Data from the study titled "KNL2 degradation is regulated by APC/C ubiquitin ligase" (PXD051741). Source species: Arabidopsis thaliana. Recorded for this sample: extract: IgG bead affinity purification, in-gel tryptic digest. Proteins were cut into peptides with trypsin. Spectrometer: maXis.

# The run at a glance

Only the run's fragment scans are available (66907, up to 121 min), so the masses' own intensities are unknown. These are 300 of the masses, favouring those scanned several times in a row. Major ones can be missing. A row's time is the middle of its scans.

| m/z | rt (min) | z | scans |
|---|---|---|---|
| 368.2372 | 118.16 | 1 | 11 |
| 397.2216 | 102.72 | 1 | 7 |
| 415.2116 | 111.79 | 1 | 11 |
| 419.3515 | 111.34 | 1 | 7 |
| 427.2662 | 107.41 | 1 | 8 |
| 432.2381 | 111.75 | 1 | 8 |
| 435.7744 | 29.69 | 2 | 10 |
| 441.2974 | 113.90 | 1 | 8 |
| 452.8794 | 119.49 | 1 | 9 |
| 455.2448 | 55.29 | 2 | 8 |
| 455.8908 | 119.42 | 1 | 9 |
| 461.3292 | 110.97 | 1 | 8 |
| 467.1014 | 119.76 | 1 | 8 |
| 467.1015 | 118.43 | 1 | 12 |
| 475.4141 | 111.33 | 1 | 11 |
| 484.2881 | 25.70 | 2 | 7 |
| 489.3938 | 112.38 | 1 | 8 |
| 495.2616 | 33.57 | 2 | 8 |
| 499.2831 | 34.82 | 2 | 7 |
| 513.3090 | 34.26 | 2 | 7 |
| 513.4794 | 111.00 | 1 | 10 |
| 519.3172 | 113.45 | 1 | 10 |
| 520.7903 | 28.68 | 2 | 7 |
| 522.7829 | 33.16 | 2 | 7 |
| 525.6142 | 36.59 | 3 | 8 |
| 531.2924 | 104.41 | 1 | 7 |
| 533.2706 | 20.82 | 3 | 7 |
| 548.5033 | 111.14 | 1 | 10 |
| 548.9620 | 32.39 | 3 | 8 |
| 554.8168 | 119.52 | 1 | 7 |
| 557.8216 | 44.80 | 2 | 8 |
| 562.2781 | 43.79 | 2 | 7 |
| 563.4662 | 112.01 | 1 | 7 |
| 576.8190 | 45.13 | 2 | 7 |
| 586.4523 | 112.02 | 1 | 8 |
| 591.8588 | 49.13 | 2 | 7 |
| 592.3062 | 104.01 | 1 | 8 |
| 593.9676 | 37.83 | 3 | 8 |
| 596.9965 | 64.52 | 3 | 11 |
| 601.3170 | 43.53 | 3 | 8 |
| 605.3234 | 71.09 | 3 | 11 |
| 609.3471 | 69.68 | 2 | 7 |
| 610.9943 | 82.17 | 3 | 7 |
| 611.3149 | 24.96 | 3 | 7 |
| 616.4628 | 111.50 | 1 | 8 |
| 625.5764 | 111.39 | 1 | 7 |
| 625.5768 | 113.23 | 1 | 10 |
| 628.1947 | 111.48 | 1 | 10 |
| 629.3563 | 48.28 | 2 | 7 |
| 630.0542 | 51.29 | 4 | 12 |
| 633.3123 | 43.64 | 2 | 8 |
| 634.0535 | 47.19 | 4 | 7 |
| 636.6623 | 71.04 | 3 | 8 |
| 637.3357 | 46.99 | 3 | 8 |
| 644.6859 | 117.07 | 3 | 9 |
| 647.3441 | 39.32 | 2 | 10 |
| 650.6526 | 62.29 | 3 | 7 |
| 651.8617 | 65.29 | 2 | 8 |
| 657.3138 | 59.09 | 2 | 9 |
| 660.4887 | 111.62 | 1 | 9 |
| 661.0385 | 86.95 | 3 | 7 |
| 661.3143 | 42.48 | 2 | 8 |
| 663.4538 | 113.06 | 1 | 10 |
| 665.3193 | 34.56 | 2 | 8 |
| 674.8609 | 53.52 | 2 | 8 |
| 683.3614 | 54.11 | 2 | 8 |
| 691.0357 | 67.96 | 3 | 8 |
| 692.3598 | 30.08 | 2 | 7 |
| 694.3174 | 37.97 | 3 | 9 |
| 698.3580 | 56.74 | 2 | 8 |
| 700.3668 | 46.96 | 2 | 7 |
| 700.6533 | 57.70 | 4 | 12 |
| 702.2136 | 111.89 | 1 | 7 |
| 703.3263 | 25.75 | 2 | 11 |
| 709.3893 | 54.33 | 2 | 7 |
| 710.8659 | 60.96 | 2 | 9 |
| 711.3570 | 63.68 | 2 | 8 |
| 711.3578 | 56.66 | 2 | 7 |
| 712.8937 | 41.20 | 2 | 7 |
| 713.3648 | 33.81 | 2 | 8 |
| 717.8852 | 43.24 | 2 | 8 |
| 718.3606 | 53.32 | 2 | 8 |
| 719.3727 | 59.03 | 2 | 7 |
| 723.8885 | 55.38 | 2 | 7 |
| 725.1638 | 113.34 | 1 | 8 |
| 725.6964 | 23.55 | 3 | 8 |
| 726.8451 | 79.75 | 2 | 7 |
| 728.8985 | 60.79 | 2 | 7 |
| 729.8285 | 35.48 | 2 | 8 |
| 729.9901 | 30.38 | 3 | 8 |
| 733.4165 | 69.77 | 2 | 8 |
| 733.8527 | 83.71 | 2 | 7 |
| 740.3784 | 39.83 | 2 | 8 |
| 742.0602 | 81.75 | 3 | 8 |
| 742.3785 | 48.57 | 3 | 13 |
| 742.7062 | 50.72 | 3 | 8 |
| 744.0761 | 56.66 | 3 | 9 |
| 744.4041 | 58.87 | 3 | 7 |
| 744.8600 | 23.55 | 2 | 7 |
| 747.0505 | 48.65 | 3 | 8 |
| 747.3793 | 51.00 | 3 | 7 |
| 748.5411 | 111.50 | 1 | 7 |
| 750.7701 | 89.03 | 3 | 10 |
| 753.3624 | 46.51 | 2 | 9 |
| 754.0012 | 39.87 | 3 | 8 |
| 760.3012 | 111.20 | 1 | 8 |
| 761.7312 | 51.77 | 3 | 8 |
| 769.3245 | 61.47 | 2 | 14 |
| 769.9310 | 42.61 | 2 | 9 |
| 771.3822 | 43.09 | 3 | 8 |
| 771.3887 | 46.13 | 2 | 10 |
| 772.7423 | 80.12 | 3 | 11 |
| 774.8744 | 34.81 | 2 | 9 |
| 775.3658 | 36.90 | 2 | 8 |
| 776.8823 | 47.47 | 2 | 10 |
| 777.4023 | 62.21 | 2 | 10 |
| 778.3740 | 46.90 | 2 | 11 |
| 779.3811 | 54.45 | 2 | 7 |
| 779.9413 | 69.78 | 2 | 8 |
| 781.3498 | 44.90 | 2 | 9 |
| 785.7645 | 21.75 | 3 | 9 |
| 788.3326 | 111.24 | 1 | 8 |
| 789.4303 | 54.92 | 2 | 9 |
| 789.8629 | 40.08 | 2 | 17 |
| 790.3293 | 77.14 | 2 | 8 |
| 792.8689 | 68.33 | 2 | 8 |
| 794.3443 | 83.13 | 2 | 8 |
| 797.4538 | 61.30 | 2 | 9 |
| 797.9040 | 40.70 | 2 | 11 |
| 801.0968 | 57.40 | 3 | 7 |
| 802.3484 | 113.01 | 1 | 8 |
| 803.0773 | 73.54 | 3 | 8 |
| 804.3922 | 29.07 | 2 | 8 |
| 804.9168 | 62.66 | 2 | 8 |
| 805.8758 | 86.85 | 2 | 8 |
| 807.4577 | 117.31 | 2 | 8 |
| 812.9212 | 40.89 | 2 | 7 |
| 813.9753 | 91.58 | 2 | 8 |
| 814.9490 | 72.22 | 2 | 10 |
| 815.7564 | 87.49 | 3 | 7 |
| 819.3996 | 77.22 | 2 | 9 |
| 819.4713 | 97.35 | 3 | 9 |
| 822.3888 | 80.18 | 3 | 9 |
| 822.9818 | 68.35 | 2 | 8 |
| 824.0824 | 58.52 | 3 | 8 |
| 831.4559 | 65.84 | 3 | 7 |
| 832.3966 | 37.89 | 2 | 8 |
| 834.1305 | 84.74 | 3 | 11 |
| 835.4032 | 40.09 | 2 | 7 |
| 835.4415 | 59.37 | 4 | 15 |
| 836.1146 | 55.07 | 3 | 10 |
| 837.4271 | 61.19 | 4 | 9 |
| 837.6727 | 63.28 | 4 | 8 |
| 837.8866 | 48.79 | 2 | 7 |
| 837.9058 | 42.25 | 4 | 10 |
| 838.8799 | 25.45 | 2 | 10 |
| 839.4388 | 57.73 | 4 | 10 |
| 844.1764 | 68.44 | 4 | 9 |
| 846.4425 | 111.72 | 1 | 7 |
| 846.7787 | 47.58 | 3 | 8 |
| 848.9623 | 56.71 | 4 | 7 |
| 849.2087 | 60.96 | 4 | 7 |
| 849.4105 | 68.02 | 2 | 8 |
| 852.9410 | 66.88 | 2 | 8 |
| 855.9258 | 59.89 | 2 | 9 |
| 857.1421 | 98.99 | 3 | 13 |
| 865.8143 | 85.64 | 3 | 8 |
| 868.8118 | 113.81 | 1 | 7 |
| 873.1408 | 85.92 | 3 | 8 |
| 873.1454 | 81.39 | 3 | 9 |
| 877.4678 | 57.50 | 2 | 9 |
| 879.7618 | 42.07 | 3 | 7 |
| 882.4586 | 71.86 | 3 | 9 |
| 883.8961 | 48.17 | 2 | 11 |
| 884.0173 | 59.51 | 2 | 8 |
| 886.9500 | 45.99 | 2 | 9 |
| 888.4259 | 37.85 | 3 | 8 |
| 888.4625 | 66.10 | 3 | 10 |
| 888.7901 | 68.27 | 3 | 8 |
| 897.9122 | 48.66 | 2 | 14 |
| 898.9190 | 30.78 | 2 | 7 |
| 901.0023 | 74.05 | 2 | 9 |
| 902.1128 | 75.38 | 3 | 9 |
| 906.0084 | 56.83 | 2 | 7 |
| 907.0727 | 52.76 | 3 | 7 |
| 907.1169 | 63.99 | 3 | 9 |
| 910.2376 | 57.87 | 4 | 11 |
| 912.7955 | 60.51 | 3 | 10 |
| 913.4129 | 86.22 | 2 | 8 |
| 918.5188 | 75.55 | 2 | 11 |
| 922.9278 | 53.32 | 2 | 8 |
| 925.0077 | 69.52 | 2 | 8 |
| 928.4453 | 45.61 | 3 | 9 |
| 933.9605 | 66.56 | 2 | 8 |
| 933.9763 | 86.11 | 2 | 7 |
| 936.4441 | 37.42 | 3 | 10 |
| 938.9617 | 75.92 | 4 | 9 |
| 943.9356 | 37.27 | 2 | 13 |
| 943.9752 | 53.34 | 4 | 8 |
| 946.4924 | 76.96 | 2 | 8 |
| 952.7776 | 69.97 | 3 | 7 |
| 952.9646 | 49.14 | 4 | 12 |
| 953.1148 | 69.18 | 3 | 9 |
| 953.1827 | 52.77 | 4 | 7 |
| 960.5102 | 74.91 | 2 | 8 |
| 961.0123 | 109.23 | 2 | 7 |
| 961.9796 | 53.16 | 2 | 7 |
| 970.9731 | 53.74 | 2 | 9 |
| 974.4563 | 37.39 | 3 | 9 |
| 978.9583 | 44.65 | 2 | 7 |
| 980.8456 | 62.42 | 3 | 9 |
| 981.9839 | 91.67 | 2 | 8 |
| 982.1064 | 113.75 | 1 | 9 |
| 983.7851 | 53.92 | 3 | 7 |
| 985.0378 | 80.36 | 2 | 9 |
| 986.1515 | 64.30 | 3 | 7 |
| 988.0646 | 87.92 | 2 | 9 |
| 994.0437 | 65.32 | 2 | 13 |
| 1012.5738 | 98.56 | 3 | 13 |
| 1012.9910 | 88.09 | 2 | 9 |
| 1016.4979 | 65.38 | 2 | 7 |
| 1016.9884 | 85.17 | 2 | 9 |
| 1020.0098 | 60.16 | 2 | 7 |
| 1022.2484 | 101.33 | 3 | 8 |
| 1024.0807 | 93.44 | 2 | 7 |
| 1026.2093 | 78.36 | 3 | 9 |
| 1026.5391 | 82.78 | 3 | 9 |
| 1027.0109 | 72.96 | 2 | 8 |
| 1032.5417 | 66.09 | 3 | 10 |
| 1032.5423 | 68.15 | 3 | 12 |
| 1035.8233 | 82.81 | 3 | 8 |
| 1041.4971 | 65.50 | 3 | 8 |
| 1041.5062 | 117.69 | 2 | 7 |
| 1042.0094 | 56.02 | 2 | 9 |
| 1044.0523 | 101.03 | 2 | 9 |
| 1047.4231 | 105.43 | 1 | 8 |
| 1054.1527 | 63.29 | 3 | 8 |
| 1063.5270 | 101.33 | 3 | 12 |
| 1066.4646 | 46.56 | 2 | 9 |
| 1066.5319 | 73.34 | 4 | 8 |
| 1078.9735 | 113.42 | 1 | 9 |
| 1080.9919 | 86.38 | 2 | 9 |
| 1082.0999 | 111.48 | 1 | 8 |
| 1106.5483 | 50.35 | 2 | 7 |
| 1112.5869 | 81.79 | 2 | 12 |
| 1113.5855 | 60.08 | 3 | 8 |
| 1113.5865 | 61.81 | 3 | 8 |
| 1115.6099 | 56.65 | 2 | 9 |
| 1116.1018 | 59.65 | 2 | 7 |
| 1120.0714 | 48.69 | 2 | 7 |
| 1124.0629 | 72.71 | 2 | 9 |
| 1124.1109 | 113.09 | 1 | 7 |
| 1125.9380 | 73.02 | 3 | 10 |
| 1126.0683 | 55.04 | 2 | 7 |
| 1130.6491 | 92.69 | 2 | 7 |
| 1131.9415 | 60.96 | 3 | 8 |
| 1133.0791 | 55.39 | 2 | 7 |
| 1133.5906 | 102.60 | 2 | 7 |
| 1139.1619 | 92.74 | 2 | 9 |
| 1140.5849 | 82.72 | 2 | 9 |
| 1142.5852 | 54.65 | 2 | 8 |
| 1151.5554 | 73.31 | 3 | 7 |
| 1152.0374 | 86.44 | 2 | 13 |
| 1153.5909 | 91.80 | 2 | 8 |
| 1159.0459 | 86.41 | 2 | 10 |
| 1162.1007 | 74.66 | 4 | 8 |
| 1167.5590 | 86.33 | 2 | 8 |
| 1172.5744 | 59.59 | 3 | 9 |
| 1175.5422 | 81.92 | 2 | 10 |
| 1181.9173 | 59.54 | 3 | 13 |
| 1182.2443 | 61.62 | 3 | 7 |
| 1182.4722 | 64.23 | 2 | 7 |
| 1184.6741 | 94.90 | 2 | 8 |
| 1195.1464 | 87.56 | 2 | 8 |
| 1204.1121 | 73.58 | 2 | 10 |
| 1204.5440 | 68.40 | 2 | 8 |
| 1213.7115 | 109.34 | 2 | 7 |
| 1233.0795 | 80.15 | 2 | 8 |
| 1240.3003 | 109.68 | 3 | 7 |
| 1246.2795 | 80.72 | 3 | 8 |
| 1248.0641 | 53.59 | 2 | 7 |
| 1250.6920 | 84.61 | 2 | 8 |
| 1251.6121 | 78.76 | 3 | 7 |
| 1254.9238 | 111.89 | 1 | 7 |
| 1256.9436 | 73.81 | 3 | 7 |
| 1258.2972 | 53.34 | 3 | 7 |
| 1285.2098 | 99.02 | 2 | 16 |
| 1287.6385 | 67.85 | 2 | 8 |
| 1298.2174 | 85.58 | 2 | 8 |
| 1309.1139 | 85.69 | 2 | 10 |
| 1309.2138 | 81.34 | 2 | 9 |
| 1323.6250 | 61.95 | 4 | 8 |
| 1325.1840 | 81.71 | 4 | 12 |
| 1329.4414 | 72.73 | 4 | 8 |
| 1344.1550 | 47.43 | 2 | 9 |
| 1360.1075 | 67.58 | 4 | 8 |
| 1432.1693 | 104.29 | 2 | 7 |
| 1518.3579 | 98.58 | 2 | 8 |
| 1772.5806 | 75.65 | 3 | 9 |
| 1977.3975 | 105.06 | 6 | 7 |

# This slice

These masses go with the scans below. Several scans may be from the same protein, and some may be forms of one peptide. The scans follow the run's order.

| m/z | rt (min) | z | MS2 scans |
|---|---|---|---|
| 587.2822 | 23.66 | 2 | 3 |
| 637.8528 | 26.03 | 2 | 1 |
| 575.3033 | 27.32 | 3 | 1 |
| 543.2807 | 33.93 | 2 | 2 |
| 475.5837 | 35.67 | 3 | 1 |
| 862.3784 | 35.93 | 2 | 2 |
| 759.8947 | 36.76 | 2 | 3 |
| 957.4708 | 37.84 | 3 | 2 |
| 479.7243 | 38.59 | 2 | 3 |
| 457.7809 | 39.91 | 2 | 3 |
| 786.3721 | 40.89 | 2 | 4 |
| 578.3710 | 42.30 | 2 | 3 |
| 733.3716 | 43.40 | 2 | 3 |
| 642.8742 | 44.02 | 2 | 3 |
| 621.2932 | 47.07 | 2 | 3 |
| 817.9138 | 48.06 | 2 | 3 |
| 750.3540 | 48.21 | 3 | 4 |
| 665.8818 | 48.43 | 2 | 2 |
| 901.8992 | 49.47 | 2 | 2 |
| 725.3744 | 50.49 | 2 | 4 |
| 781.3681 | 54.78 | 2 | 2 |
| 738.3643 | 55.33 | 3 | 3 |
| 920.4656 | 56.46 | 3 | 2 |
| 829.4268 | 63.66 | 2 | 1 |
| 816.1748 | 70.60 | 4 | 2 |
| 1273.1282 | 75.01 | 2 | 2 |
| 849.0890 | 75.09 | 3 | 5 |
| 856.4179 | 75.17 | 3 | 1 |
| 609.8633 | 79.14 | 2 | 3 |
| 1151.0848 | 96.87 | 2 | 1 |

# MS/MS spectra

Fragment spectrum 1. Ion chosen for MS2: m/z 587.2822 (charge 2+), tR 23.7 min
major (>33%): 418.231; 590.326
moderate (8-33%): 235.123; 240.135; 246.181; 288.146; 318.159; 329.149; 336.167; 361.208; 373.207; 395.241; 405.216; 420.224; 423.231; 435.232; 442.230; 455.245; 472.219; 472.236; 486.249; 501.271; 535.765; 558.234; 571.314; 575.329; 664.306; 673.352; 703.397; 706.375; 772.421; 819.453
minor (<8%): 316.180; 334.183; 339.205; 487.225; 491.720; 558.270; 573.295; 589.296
Ion assignments: none made
Top hit: unknown

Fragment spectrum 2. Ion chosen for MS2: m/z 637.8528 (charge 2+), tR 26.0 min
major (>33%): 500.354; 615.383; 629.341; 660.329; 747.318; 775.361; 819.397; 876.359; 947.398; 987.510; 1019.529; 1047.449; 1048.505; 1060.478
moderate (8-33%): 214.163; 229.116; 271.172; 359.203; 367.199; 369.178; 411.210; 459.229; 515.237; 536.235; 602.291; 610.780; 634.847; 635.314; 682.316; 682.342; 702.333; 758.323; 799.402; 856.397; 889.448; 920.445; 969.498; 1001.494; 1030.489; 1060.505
Ion assignments: none made
Top hit: not identified

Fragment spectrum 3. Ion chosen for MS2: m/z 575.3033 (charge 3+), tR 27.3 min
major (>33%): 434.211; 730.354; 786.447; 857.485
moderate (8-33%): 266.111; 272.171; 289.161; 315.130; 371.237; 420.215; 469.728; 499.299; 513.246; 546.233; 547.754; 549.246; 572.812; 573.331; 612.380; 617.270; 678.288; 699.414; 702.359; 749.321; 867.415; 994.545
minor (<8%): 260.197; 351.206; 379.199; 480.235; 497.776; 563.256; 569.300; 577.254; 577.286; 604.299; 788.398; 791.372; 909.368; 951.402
Ion assignments: y2 = 272.171 | y3 = 371.237 | b7++ = 434.211 | b8++ = 469.728 | y9++ = 497.776 | y4 = 499.299 | b9++ = 513.246 | b4 = 546.233 | b10-H2O++ = 547.754 | precursor-H2O+++ = 569.300 | b11-H2O++ = 604.299 | y5 = 612.380 | b5 = 617.270 | y6 = 699.414 | a6 = 702.359 | b6 = 730.354 | y7 = 786.447 | y8 = 857.485 | b7 = 867.415 | y9 = 994.545
Top hit: MREEALHASSLQVPR
Probability: 99%

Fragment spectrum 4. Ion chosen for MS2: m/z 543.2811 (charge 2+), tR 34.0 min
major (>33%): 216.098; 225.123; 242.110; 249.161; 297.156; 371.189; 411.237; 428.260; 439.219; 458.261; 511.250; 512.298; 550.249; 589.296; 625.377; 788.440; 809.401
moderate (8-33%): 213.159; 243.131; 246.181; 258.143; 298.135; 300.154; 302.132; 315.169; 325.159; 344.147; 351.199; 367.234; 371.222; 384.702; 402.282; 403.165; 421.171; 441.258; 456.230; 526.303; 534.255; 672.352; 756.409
Ion assignments: a2 = 249.161 | y2-H2O = 258.143 | y3 = 439.219 | y4-NH3 = 550.249 | y6 = 809.401
Top hit: LYIEQYEK
Probability: 55%

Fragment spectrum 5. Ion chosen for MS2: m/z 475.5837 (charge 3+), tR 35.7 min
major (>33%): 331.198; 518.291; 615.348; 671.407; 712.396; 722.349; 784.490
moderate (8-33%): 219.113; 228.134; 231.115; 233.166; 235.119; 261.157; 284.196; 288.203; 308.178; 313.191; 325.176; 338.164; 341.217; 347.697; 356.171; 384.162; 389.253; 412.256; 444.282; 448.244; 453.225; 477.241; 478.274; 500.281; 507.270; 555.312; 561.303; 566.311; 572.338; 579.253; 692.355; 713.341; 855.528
Ion assignments: y5++ = 308.178 | y6-H2O++ = 347.697 | internal-HFA = 356.171 | y3 = 389.253 | internal-PHFA = 453.225 | y4-H2O = 500.281 | y4 = 518.291 | b5 = 566.311 | y5 = 615.348 | y6 = 712.396 | b6 = 713.341
Top hit: LPHFAM[Oxidation]PPEITR
Probability: 90%

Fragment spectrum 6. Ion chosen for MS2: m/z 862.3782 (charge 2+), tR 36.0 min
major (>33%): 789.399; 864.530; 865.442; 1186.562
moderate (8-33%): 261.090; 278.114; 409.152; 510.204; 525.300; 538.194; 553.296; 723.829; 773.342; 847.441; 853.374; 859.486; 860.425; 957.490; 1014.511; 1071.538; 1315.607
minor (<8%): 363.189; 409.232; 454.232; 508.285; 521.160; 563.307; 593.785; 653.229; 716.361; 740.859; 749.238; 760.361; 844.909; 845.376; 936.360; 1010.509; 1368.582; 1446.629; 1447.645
Ion assignments: b2-NH3 = 261.090 | b2 = 278.114 | y3 = 363.189 | b3 = 409.152 | a4 = 510.204 | b4-NH3 = 521.160 | b4 = 538.194 | y5 = 563.307 | y12++ = 593.785 | b5 = 653.229 | y14++ = 723.829 | y7 = 789.399 | precursor-H2O++ = 853.374 | y8 = 860.425 | y9 = 957.490 | y10 = 1014.511 | y11 = 1071.538 | y12 = 1186.562 | y13 = 1315.607 | y14 = 1446.629 | y14 iso1 = 1447.645
Top hit: YNMEN[Deamidated]GGPAPESITDK
Probability: 99%

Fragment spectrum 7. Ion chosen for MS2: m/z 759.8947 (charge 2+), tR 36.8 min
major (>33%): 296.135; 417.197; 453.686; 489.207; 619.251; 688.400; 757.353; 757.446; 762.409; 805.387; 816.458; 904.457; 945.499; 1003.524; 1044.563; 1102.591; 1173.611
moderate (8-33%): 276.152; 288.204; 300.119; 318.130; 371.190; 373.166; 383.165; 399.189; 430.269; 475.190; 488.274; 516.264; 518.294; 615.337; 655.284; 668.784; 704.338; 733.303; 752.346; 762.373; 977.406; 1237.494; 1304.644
Ion assignments: none made
Top hit: not identified

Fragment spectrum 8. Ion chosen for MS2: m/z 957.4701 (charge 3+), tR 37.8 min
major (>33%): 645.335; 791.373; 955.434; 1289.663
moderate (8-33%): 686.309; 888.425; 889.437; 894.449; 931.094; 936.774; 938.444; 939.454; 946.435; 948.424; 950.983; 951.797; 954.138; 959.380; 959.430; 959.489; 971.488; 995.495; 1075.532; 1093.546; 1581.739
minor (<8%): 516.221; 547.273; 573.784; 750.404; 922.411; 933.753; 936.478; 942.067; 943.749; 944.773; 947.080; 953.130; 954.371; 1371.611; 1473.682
Ion assignments: b10++ = 547.273 | b12++ = 645.335 | y14++ = 686.309 | y8 = 750.404 | y16++ = 791.373 | y18++ = 889.437 | y10 = 894.449 | b17++ = 938.444 | precursor-NH3+++ = 951.797 | y11 = 995.495 | b10-H2O = 1075.532 | b10 = 1093.546 | b12 = 1289.663 | y14 = 1371.611 | y16 = 1581.739
Top hit: LFAIHHDSATPVPINM[Oxidation]DTGSSSSGITAK
Probability: 60%

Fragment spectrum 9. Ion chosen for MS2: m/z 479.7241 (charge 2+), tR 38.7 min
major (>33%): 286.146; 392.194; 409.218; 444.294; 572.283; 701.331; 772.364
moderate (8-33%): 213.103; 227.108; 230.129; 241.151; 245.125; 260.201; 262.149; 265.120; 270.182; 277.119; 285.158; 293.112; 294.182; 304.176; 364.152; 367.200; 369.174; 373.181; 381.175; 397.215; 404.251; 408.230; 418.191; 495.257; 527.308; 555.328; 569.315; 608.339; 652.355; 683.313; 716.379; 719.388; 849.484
Ion assignments: a2 = 230.129 | y2-NH3 = 245.125 | y2 = 262.149 | internal-AEY = 364.152 | y3-NH3 = 392.194 | y3 = 409.218 | y4 = 572.283 | y5-H2O = 683.313 | y5 = 701.331 | y6 = 772.364
Top hit: WAEYFSR
Probability: 99%

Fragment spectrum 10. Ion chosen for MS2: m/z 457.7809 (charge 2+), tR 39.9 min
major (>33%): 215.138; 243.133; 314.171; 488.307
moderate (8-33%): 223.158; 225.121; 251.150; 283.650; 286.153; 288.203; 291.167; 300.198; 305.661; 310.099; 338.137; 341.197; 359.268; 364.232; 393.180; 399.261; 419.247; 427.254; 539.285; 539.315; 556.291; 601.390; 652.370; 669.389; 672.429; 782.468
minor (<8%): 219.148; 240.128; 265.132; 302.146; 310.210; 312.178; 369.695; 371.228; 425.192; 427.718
Ion assignments: a2 = 215.138 | b2-H2O = 225.121 | b2 = 243.133 | b3 = 314.171 | y3 = 359.268 | a4 = 399.261 | b4 = 427.254 | y4 = 488.307 | b5 = 556.291 | y5 = 601.390 | b6 = 669.389 | y6 = 672.429
Top hit: LEALEIVK
Probability: 99%

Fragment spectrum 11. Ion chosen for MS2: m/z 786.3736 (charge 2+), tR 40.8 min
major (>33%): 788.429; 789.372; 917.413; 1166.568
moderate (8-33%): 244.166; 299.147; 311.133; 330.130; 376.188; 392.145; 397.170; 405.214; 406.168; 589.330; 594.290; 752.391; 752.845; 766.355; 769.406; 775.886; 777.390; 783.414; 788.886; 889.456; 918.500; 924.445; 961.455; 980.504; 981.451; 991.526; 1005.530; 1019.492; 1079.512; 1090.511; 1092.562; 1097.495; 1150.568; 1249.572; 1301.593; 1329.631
Ion assignments: b3 = 406.168 | y5 = 589.330 | y6 = 752.391 | y8 = 980.504 | y10 = 1166.568 | y11 = 1329.631
Top hit: NQYGEEVYSEVVR
Probability: 90%

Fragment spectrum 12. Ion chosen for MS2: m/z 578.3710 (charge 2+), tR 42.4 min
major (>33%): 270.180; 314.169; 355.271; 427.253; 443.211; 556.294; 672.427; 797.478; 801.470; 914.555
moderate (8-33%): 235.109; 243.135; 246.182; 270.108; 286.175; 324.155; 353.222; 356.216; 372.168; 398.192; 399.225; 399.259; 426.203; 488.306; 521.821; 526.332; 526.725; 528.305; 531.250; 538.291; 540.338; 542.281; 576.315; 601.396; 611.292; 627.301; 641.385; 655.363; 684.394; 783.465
Against scan 10, this peptide measures about 241.18 Da heavier. The peaks in common include scan 10's y4, y5 and y6. Shifted by that mass: scan 10's b5 to 797.478 (b7 here).
Ion assignments: y2 = 246.182 | internal-LEA = 314.169 | b3 = 355.271 | internal-LEI = 356.216 | internal-LEAL = 427.253 | internal-EALE = 443.211 | y4 = 488.306 | y9++ = 521.821 | y5 = 601.396 | y6 = 672.427 | y7-H2O = 783.465 | b7 = 797.478 | y7 = 801.470 | y8 = 914.555
Top hit: LKLEALEIVK
Probability: 99%

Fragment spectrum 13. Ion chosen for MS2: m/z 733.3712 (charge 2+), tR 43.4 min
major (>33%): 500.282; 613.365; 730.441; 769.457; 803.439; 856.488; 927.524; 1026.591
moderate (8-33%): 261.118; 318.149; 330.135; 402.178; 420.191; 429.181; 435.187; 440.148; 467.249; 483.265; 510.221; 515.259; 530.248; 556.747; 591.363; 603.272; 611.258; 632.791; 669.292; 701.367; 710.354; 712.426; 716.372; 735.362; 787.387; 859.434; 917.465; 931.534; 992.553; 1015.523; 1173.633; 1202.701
Ion assignments: internal-M[Oxidation]VA = 318.149 | b3 = 440.148 | y4 = 500.282 | y5 = 613.365 | precursor-CH4SO++ = 701.367 | y7 = 769.457 | y8 = 856.488 | y9 = 927.524 | y10 = 1026.591 | y11 = 1173.633
Top hit: YEM[Oxidation]VASGVLPIDR
Probability: 99%

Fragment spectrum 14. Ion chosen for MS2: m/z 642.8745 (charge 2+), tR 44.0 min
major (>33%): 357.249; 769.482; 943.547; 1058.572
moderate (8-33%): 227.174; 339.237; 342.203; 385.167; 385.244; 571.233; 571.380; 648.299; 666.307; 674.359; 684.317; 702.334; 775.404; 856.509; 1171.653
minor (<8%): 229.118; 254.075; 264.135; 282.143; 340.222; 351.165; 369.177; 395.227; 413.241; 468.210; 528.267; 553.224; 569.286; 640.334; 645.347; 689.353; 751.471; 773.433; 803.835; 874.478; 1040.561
Ion assignments: b3 = 342.203 | y8 = 943.547 | y10 = 1171.653
Top hit: IEVEVEVNLLK
Probability: 40%

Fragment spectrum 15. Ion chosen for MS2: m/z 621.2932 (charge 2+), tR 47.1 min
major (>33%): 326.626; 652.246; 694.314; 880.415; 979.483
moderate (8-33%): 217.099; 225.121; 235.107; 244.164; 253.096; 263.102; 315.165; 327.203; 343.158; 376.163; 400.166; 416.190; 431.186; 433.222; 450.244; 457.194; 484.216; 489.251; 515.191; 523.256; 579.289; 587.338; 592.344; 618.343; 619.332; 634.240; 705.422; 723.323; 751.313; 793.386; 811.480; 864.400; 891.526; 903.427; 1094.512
Ion assignments: a2 = 235.107 | b2 = 263.102 | y3-NH3 = 433.222 | y3 = 450.244 | y4 = 579.289 | y5 = 694.314 | y6 = 793.386 | y7 = 880.415 | y8 = 979.483 | y9 = 1094.512
Top hit: FDVSVDEFQR
Probability: 99%

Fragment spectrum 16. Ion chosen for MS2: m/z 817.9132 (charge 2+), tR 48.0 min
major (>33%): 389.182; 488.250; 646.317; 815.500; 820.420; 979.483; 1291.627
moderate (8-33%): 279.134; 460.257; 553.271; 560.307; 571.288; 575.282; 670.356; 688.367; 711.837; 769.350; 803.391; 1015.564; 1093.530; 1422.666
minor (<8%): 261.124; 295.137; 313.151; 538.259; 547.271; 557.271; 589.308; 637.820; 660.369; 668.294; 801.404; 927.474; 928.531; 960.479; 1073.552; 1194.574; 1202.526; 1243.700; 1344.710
Ion assignments: internal-PTN-H2O = 295.137 | internal-PTN = 313.151 | y9-H2O++ = 538.259 | y9++ = 547.271 | y4 = 553.271 | y11++ = 646.317 | y5 = 668.294 | y12++ = 711.837 | y6 = 769.350 | y8 = 979.483 | y9 = 1093.530 | y10 = 1194.574 | y11 = 1291.627 | y12 = 1422.666
Top hit: LVMPTNPITDYNTR
Probability: 99%

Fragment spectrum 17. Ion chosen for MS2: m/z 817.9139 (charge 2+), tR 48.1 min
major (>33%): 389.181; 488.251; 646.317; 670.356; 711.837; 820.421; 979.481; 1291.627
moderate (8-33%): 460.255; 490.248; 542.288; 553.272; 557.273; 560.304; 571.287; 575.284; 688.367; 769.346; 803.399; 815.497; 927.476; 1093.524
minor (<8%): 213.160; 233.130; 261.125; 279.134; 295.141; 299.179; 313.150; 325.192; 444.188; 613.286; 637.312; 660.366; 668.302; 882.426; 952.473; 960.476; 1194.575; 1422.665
Same precursor as scan 16 and at about the same time. Recurring here: that scan's y6, y8, y9, y10, y11, y11++, y12 and y12++.
Ion assignments: b2 = 213.160 | internal-PTN-H2O = 295.141 | internal-PTN = 313.150 | internal-MPTN = 444.188 | y8++ = 490.248 | y4 = 553.272 | y11-H2O++ = 637.312 | y11++ = 646.317 | y5 = 668.302 | y12++ = 711.837 | y6 = 769.346 | y7 = 882.426 | y8 = 979.481 | y9 = 1093.524 | y10 = 1194.575 | y11 = 1291.627 | y12 = 1422.665
Top hit: LVMPTNPITDYNTR
Probability: 99%

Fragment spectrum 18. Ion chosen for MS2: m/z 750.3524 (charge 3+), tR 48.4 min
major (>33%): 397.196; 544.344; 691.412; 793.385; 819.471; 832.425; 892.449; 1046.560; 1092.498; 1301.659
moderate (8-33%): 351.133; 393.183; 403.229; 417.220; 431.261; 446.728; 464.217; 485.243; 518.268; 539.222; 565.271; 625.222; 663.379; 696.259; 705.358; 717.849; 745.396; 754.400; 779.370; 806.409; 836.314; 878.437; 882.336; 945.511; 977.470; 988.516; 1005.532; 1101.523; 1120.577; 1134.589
Ion assignments: none made
Top hit: no peptide assigned

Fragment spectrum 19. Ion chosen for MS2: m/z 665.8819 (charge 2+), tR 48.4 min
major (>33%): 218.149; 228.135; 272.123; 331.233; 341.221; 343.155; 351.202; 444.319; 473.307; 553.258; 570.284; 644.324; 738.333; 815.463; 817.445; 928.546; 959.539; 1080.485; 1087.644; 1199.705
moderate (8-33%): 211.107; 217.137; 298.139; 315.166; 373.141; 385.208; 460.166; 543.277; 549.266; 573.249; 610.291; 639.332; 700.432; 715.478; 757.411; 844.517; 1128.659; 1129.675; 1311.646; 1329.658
Ion assignments: b3-H2O = 272.123 | b4-H2O = 385.208 | y4 = 473.307 | y6 = 700.432 | y7 = 815.463 | y8 = 928.546 | y10 = 1128.659
Top hit: TTSIIDNINIVK
Probability: 90%

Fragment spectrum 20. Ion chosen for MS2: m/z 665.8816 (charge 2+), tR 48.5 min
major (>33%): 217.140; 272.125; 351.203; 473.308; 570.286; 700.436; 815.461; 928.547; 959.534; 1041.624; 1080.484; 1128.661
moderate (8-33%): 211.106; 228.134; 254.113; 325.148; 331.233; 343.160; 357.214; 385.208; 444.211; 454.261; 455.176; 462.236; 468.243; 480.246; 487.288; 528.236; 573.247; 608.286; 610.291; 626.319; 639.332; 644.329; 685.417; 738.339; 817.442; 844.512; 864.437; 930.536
The same precursor as scan 19 and at about the same time. Recurring here: scan 19's y4, y6, y7, y8 and y10.
Ion assignments: b3-H2O = 272.125 | internal-IDN = 343.160 | b4-H2O = 385.208 | y4 = 473.308 | y6 = 700.436 | y7 = 815.461 | y8 = 928.547 | y9 = 1041.624 | y10 = 1128.661
Top hit: TTSIIDNINIVK
Probability: 99%

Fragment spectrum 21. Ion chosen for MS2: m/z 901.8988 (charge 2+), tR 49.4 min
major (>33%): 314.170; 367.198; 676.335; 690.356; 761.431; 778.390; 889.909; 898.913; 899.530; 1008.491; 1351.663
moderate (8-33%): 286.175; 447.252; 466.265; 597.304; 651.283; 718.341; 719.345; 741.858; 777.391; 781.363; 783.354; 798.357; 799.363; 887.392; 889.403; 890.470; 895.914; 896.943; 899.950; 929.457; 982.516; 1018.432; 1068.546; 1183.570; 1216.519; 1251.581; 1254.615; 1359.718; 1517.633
Ion assignments: b3 = 286.175 | y3 = 367.198 | y4 = 466.265 | y5 = 597.304 | y8 = 929.457 | y11 = 1216.519 | y14 = 1517.633
Top hit: SVVADDGDDGFQMVYGK
Probability: 90%

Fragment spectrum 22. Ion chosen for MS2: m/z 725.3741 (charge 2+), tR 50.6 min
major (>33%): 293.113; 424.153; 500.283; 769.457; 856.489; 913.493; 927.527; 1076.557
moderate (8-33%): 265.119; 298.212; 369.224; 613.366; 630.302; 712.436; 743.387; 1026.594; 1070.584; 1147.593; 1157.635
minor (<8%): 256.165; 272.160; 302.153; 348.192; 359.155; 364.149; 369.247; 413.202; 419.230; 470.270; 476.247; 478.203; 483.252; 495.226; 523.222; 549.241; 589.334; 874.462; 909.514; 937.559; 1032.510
Compared with scan 13, the neutral mass is about 15.99 Da lighter. The peaks in common include scan 13's y4, y5, y7, y8, y9 and y10. Moved by the same mass: that scan's b3 to 424.153, y11 to 1157.635.
Ion assignments: a2 = 265.119 | b2 = 293.113 | internal-MVA = 302.153 | b3 = 424.153 | y4-NH3 = 483.252 | a4 = 495.226 | y4 = 500.283 | b4 = 523.222 | y5 = 613.366 | y6 = 712.436 | y7 = 769.457 | y8 = 856.489 | y9-H2O = 909.514 | y9 = 927.527 | y10 = 1026.594 | y11 = 1157.635
Top hit: YEMVASGVLPIDR
Probability: 99%

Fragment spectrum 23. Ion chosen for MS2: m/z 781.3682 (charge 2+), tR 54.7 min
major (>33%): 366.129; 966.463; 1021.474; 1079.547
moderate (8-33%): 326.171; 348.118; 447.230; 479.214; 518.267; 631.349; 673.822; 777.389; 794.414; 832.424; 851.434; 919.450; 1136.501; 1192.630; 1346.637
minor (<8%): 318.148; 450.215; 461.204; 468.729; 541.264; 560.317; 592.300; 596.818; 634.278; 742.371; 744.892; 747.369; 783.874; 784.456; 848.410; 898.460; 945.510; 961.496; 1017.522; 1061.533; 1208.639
Ion assignments: y3 = 447.230 | b5 = 541.264 | y11++ = 673.822 | y8 = 1021.474 | y9 = 1136.501 | y11 = 1346.637
Top hit: TNPLDPFQDSWNK
Probability: 90%

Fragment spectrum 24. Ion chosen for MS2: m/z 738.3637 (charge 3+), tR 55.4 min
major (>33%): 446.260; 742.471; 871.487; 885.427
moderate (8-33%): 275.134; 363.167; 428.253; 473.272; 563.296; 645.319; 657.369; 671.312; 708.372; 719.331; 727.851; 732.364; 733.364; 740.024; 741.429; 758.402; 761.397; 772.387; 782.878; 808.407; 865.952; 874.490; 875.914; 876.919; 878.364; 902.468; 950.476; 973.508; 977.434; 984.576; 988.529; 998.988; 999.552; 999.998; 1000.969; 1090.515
Ion assignments: b3 = 363.167 | y12++ = 732.364 | y13++ = 782.878 | y14++ = 875.914 | y16++ = 998.988
Top hit: SQFVWTQFSELNAHFQSR selected as M+1
Probability: 60%

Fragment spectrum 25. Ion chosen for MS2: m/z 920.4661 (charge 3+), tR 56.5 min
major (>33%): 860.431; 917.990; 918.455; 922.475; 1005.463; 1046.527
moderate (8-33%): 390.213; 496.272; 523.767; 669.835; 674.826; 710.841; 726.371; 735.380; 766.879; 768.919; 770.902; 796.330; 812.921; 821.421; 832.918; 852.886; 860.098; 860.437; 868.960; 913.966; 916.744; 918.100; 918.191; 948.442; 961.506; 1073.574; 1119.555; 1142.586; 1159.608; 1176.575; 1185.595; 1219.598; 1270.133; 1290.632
Ion assignments: y3 = 390.213 | b13-H2O++ = 669.835 | b14-H2O++ = 726.371 | b14++ = 735.380 | b15++ = 770.902 | b16-NH3++ = 812.921 | b16++ = 821.421 | y16++ = 860.431 | b17-H2O++ = 868.960 | y8 = 948.442 | y9 = 1005.463 | b23-H2O++ = 1176.575 | b23++ = 1185.595 | y11 = 1219.598 | y12 = 1290.632
Top hit: RPIDEIAGTSQSTLATIGDSEQVWGK
Probability: 90%

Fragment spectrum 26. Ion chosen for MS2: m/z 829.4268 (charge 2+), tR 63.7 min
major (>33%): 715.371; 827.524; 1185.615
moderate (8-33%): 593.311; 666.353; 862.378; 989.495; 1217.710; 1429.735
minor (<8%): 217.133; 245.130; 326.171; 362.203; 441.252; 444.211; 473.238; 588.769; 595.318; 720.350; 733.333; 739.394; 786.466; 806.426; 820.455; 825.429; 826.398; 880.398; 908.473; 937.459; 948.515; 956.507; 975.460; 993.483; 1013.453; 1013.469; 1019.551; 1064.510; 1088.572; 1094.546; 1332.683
Ion assignments: internal-PF-CO = 217.133 | internal-PF = 245.130 | b3 = 326.171 | y3 = 362.203 | internal-PFPV = 441.252 | b4 = 473.238 | y10++ = 593.311 | y12++ = 715.371 | y6 = 739.394 | y8 = 989.495 | b9-H2O = 1064.510 | y9 = 1088.572 | y10 = 1185.615 | y11 = 1332.683 | y12 = 1429.735
Top hit: DIPFPVSYYTLSQK
Probability: 99%

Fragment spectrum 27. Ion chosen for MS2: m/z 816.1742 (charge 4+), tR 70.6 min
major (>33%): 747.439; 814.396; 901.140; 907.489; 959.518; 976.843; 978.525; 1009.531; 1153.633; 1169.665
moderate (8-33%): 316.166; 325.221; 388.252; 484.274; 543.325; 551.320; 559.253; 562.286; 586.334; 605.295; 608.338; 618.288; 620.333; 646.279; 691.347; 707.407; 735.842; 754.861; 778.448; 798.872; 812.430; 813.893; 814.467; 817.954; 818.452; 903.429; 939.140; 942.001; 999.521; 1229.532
Ion assignments: b3-H2O = 316.166 | internal-PVK = 325.221 | b5 = 562.286 | y5 = 620.333 | b6-H2O = 691.347 | y13++ = 747.439 | b13++ = 754.861 | y24+++ = 939.140 | y16++ = 942.001 | y8 = 959.518 | y25+++ = 976.843 | y10 = 1169.665
Top hit: FSVLDFVDKDVNEMEPVKPLPLEQTPFK
Probability: 90%

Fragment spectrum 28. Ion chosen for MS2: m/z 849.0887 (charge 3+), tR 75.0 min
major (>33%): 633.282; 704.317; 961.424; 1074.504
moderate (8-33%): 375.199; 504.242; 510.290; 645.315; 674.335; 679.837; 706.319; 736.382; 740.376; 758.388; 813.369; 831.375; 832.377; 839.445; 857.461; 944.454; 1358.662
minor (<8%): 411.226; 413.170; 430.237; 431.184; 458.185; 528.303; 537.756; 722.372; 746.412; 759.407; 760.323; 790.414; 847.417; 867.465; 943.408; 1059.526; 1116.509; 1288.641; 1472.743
Ion assignments: y3 = 375.199 | b4-H2O = 411.226 | internal-EQAE = 458.185 | y4 = 504.242 | b5-H2O = 510.290 | b5 = 528.303 | y9++ = 537.756 | y5 = 633.282 | y6 = 704.317 | b7-H2O = 740.376 | b7 = 758.388 | y7 = 832.377 | b8-H2O = 839.445 | b8 = 857.461 | y8-H2O = 943.408 | y8 = 961.424 | b10 = 1059.526 | y9 = 1074.504 | b13 = 1358.662
Top hit: VLESVTEVSDIDAIIEQAEEAER
Probability: 99%

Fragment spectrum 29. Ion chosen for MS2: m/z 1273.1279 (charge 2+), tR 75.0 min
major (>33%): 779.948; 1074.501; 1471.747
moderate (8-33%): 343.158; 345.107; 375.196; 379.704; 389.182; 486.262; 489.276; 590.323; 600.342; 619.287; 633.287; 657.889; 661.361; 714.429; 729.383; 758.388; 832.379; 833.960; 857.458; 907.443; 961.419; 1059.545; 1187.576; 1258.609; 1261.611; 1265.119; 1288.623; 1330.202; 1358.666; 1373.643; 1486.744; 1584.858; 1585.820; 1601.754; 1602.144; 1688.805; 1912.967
Same neutral mass as scan 28, at another charge and at about the same time. Recurring here: scan 28's b7, b8, b13, y3, y5, y7, y8 and y9.
Ion assignments: y3 = 375.196 | y5 = 633.287 | b7 = 758.388 | y7 = 832.379 | b8 = 857.458 | y8 = 961.419 | y9 = 1074.501 | y10 = 1187.576 | y11 = 1258.609 | b13 = 1358.666 | y12 = 1373.643 | b14 = 1471.747 | y13 = 1486.744 | b15 = 1584.858 | y14 = 1601.754 | y15 = 1688.805 | b18 = 1912.967
Top hit: VLESVTEVSDIDAIIEQAEEAER
Probability: 99%

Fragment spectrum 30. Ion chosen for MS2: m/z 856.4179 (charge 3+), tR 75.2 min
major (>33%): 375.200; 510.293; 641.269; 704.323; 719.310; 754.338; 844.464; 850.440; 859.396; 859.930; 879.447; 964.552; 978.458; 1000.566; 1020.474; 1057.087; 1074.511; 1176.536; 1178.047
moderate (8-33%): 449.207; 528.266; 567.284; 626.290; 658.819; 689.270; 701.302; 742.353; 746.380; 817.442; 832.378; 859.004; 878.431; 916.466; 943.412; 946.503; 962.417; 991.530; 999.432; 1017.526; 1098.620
Ion assignments: y3 = 375.200 | b5-H2O = 510.293 | y6 = 704.323 | y7 = 832.378 | b8 = 879.447 | y8-H2O = 943.412 | y18++ = 1020.474 | y9 = 1074.511 | y21++ = 1178.047
Top hit: VLESVTEVSDIDAIIEQAEEAER plus a sodium ion in place of a proton (+21.982 Da), site not determined
Probability: 40%

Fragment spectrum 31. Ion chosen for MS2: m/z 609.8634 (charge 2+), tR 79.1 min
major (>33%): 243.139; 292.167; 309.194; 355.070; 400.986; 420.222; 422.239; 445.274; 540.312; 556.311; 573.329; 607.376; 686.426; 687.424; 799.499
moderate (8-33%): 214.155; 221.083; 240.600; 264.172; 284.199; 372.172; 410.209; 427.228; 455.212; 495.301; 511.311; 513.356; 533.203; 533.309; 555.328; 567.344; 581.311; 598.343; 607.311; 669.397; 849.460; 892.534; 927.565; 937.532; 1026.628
Ion assignments: b4 = 420.222 | b5 = 533.309 | y6-NH3 = 669.397 | y6 = 686.426 | y7 = 799.499
Top hit: FSGKIPTSLLR
Probability: 45%

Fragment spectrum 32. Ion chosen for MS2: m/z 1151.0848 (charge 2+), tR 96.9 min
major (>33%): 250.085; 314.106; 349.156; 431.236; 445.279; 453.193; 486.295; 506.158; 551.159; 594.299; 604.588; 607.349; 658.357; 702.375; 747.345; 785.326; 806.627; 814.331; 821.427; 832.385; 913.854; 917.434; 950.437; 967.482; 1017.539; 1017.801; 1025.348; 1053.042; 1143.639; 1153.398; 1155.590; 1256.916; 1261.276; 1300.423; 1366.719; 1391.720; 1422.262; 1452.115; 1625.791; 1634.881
Ion assignments: none made
Top hit: unidentified

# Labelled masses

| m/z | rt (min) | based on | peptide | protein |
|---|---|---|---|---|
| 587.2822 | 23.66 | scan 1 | unknown | - |
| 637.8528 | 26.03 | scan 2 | unknown | - |
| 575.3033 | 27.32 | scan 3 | MREEALHASSLQVPR | LSG1-1 |
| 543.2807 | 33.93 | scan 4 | LYIEQYEK (uncertain) | At1g23190 (or a close relative), if the peptide is right |
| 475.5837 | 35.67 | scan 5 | LPHFAM[Oxidation]PPEITR | LSG1-1 |
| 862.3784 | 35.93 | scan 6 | YNMEN[Deamidated]GGPAPESITDK | At1g23190 (or a close relative) |
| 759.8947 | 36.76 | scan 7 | unknown | - |
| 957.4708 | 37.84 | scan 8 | LFAIHHDSATPVPINM[Oxidation]DTGSSSSGITAK (uncertain) | LSG1-1, if the peptide is right |
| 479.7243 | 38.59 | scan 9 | WAEYFSR | LSG1-1 |
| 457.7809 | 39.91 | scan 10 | LEALEIVK | LSG1-1 |
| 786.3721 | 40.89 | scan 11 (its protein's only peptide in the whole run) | NQYGEEVYSEVVR | hypothetical protein (A0A7G2EZ62) (rests on one peptide) |
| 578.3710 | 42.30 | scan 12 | LKLEALEIVK | LSG1-1 |
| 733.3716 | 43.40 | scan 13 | YEM[Oxidation]VASGVLPIDR | LSG1-1 |
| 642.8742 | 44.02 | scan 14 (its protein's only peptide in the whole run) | IEVEVEVNLLK (only a guess) | PYRE-F, if the peptide is right (rests on one peptide) |
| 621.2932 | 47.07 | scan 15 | FDVSVDEFQR | RRP6L2 |
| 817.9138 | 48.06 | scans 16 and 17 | LVMPTNPITDYNTR | SDN5 |
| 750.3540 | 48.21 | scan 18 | unknown | - |
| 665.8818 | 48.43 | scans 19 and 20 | TTSIIDNINIVK | SDN5 |
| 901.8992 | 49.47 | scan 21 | SVVADDGDDGFQMVYGK | RRP6L2 |
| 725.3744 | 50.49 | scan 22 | YEMVASGVLPIDR | LSG1-1 |
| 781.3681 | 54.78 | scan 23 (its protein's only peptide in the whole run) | TNPLDPFQDSWNK | AUXI1 (rests on one peptide) |
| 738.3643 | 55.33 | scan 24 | SQFVWTQFSELNAHFQSR selected as M+1 (uncertain) | SDN5, if the peptide is right |
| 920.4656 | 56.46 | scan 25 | RPIDEIAGTSQSTLATIGDSEQVWGK | a variant or close relative of RRP6L2 |
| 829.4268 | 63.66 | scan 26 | DIPFPVSYYTLSQK | SDN5 |
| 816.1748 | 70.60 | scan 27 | FSVLDFVDKDVNEMEPVKPLPLEQTPFK | RRP6L2 |
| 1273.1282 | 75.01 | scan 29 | VLESVTEVSDIDAIIEQAEEAER | LSG1-1 (or a close relative) |
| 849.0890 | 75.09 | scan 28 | VLESVTEVSDIDAIIEQAEEAER | LSG1-1 (or a close relative) |
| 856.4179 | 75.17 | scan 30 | VLESVTEVSDIDAIIEQAEEAER + a sodium ion in place of a proton (+21.982 Da) (site open) (only a guess) | LSG1-1 (or a close relative), if the peptide is right |
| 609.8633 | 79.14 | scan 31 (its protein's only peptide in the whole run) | FSGKIPTSLLR (only a guess) | hypothetical protein (A0A7G2E5J9), if the peptide is right (rests on one peptide) |
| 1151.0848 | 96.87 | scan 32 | unknown | - |

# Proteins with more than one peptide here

- Scans 3, 5, 9, 10, 12, 13, 22, 28 and 29: 7 peptides of GTPase LSG1-1 (LSG1-1, Q9SHS8). These scans cover residues 38-60, 95-109, 219-225, 277-286, 369-381 and 462-473 of its 537 residues. 1 of the peptides could also come from a close relative. Scans 8 and 30 may belong here too.
- Scans 15, 21, 25 and 27: 4 peptides of Protein RRP6-like 2 (RRP6L2, A9LLI7) or of its close relatives.
- Scans 16, 17, 19, 20 and 26: 3 peptides of Small RNA degrading nuclease 5 (SDN5, Q8L7M4). These scans cover residues 173-186, 248-261 and 395-406 of its 567 residues. Scan 24 may belong here too.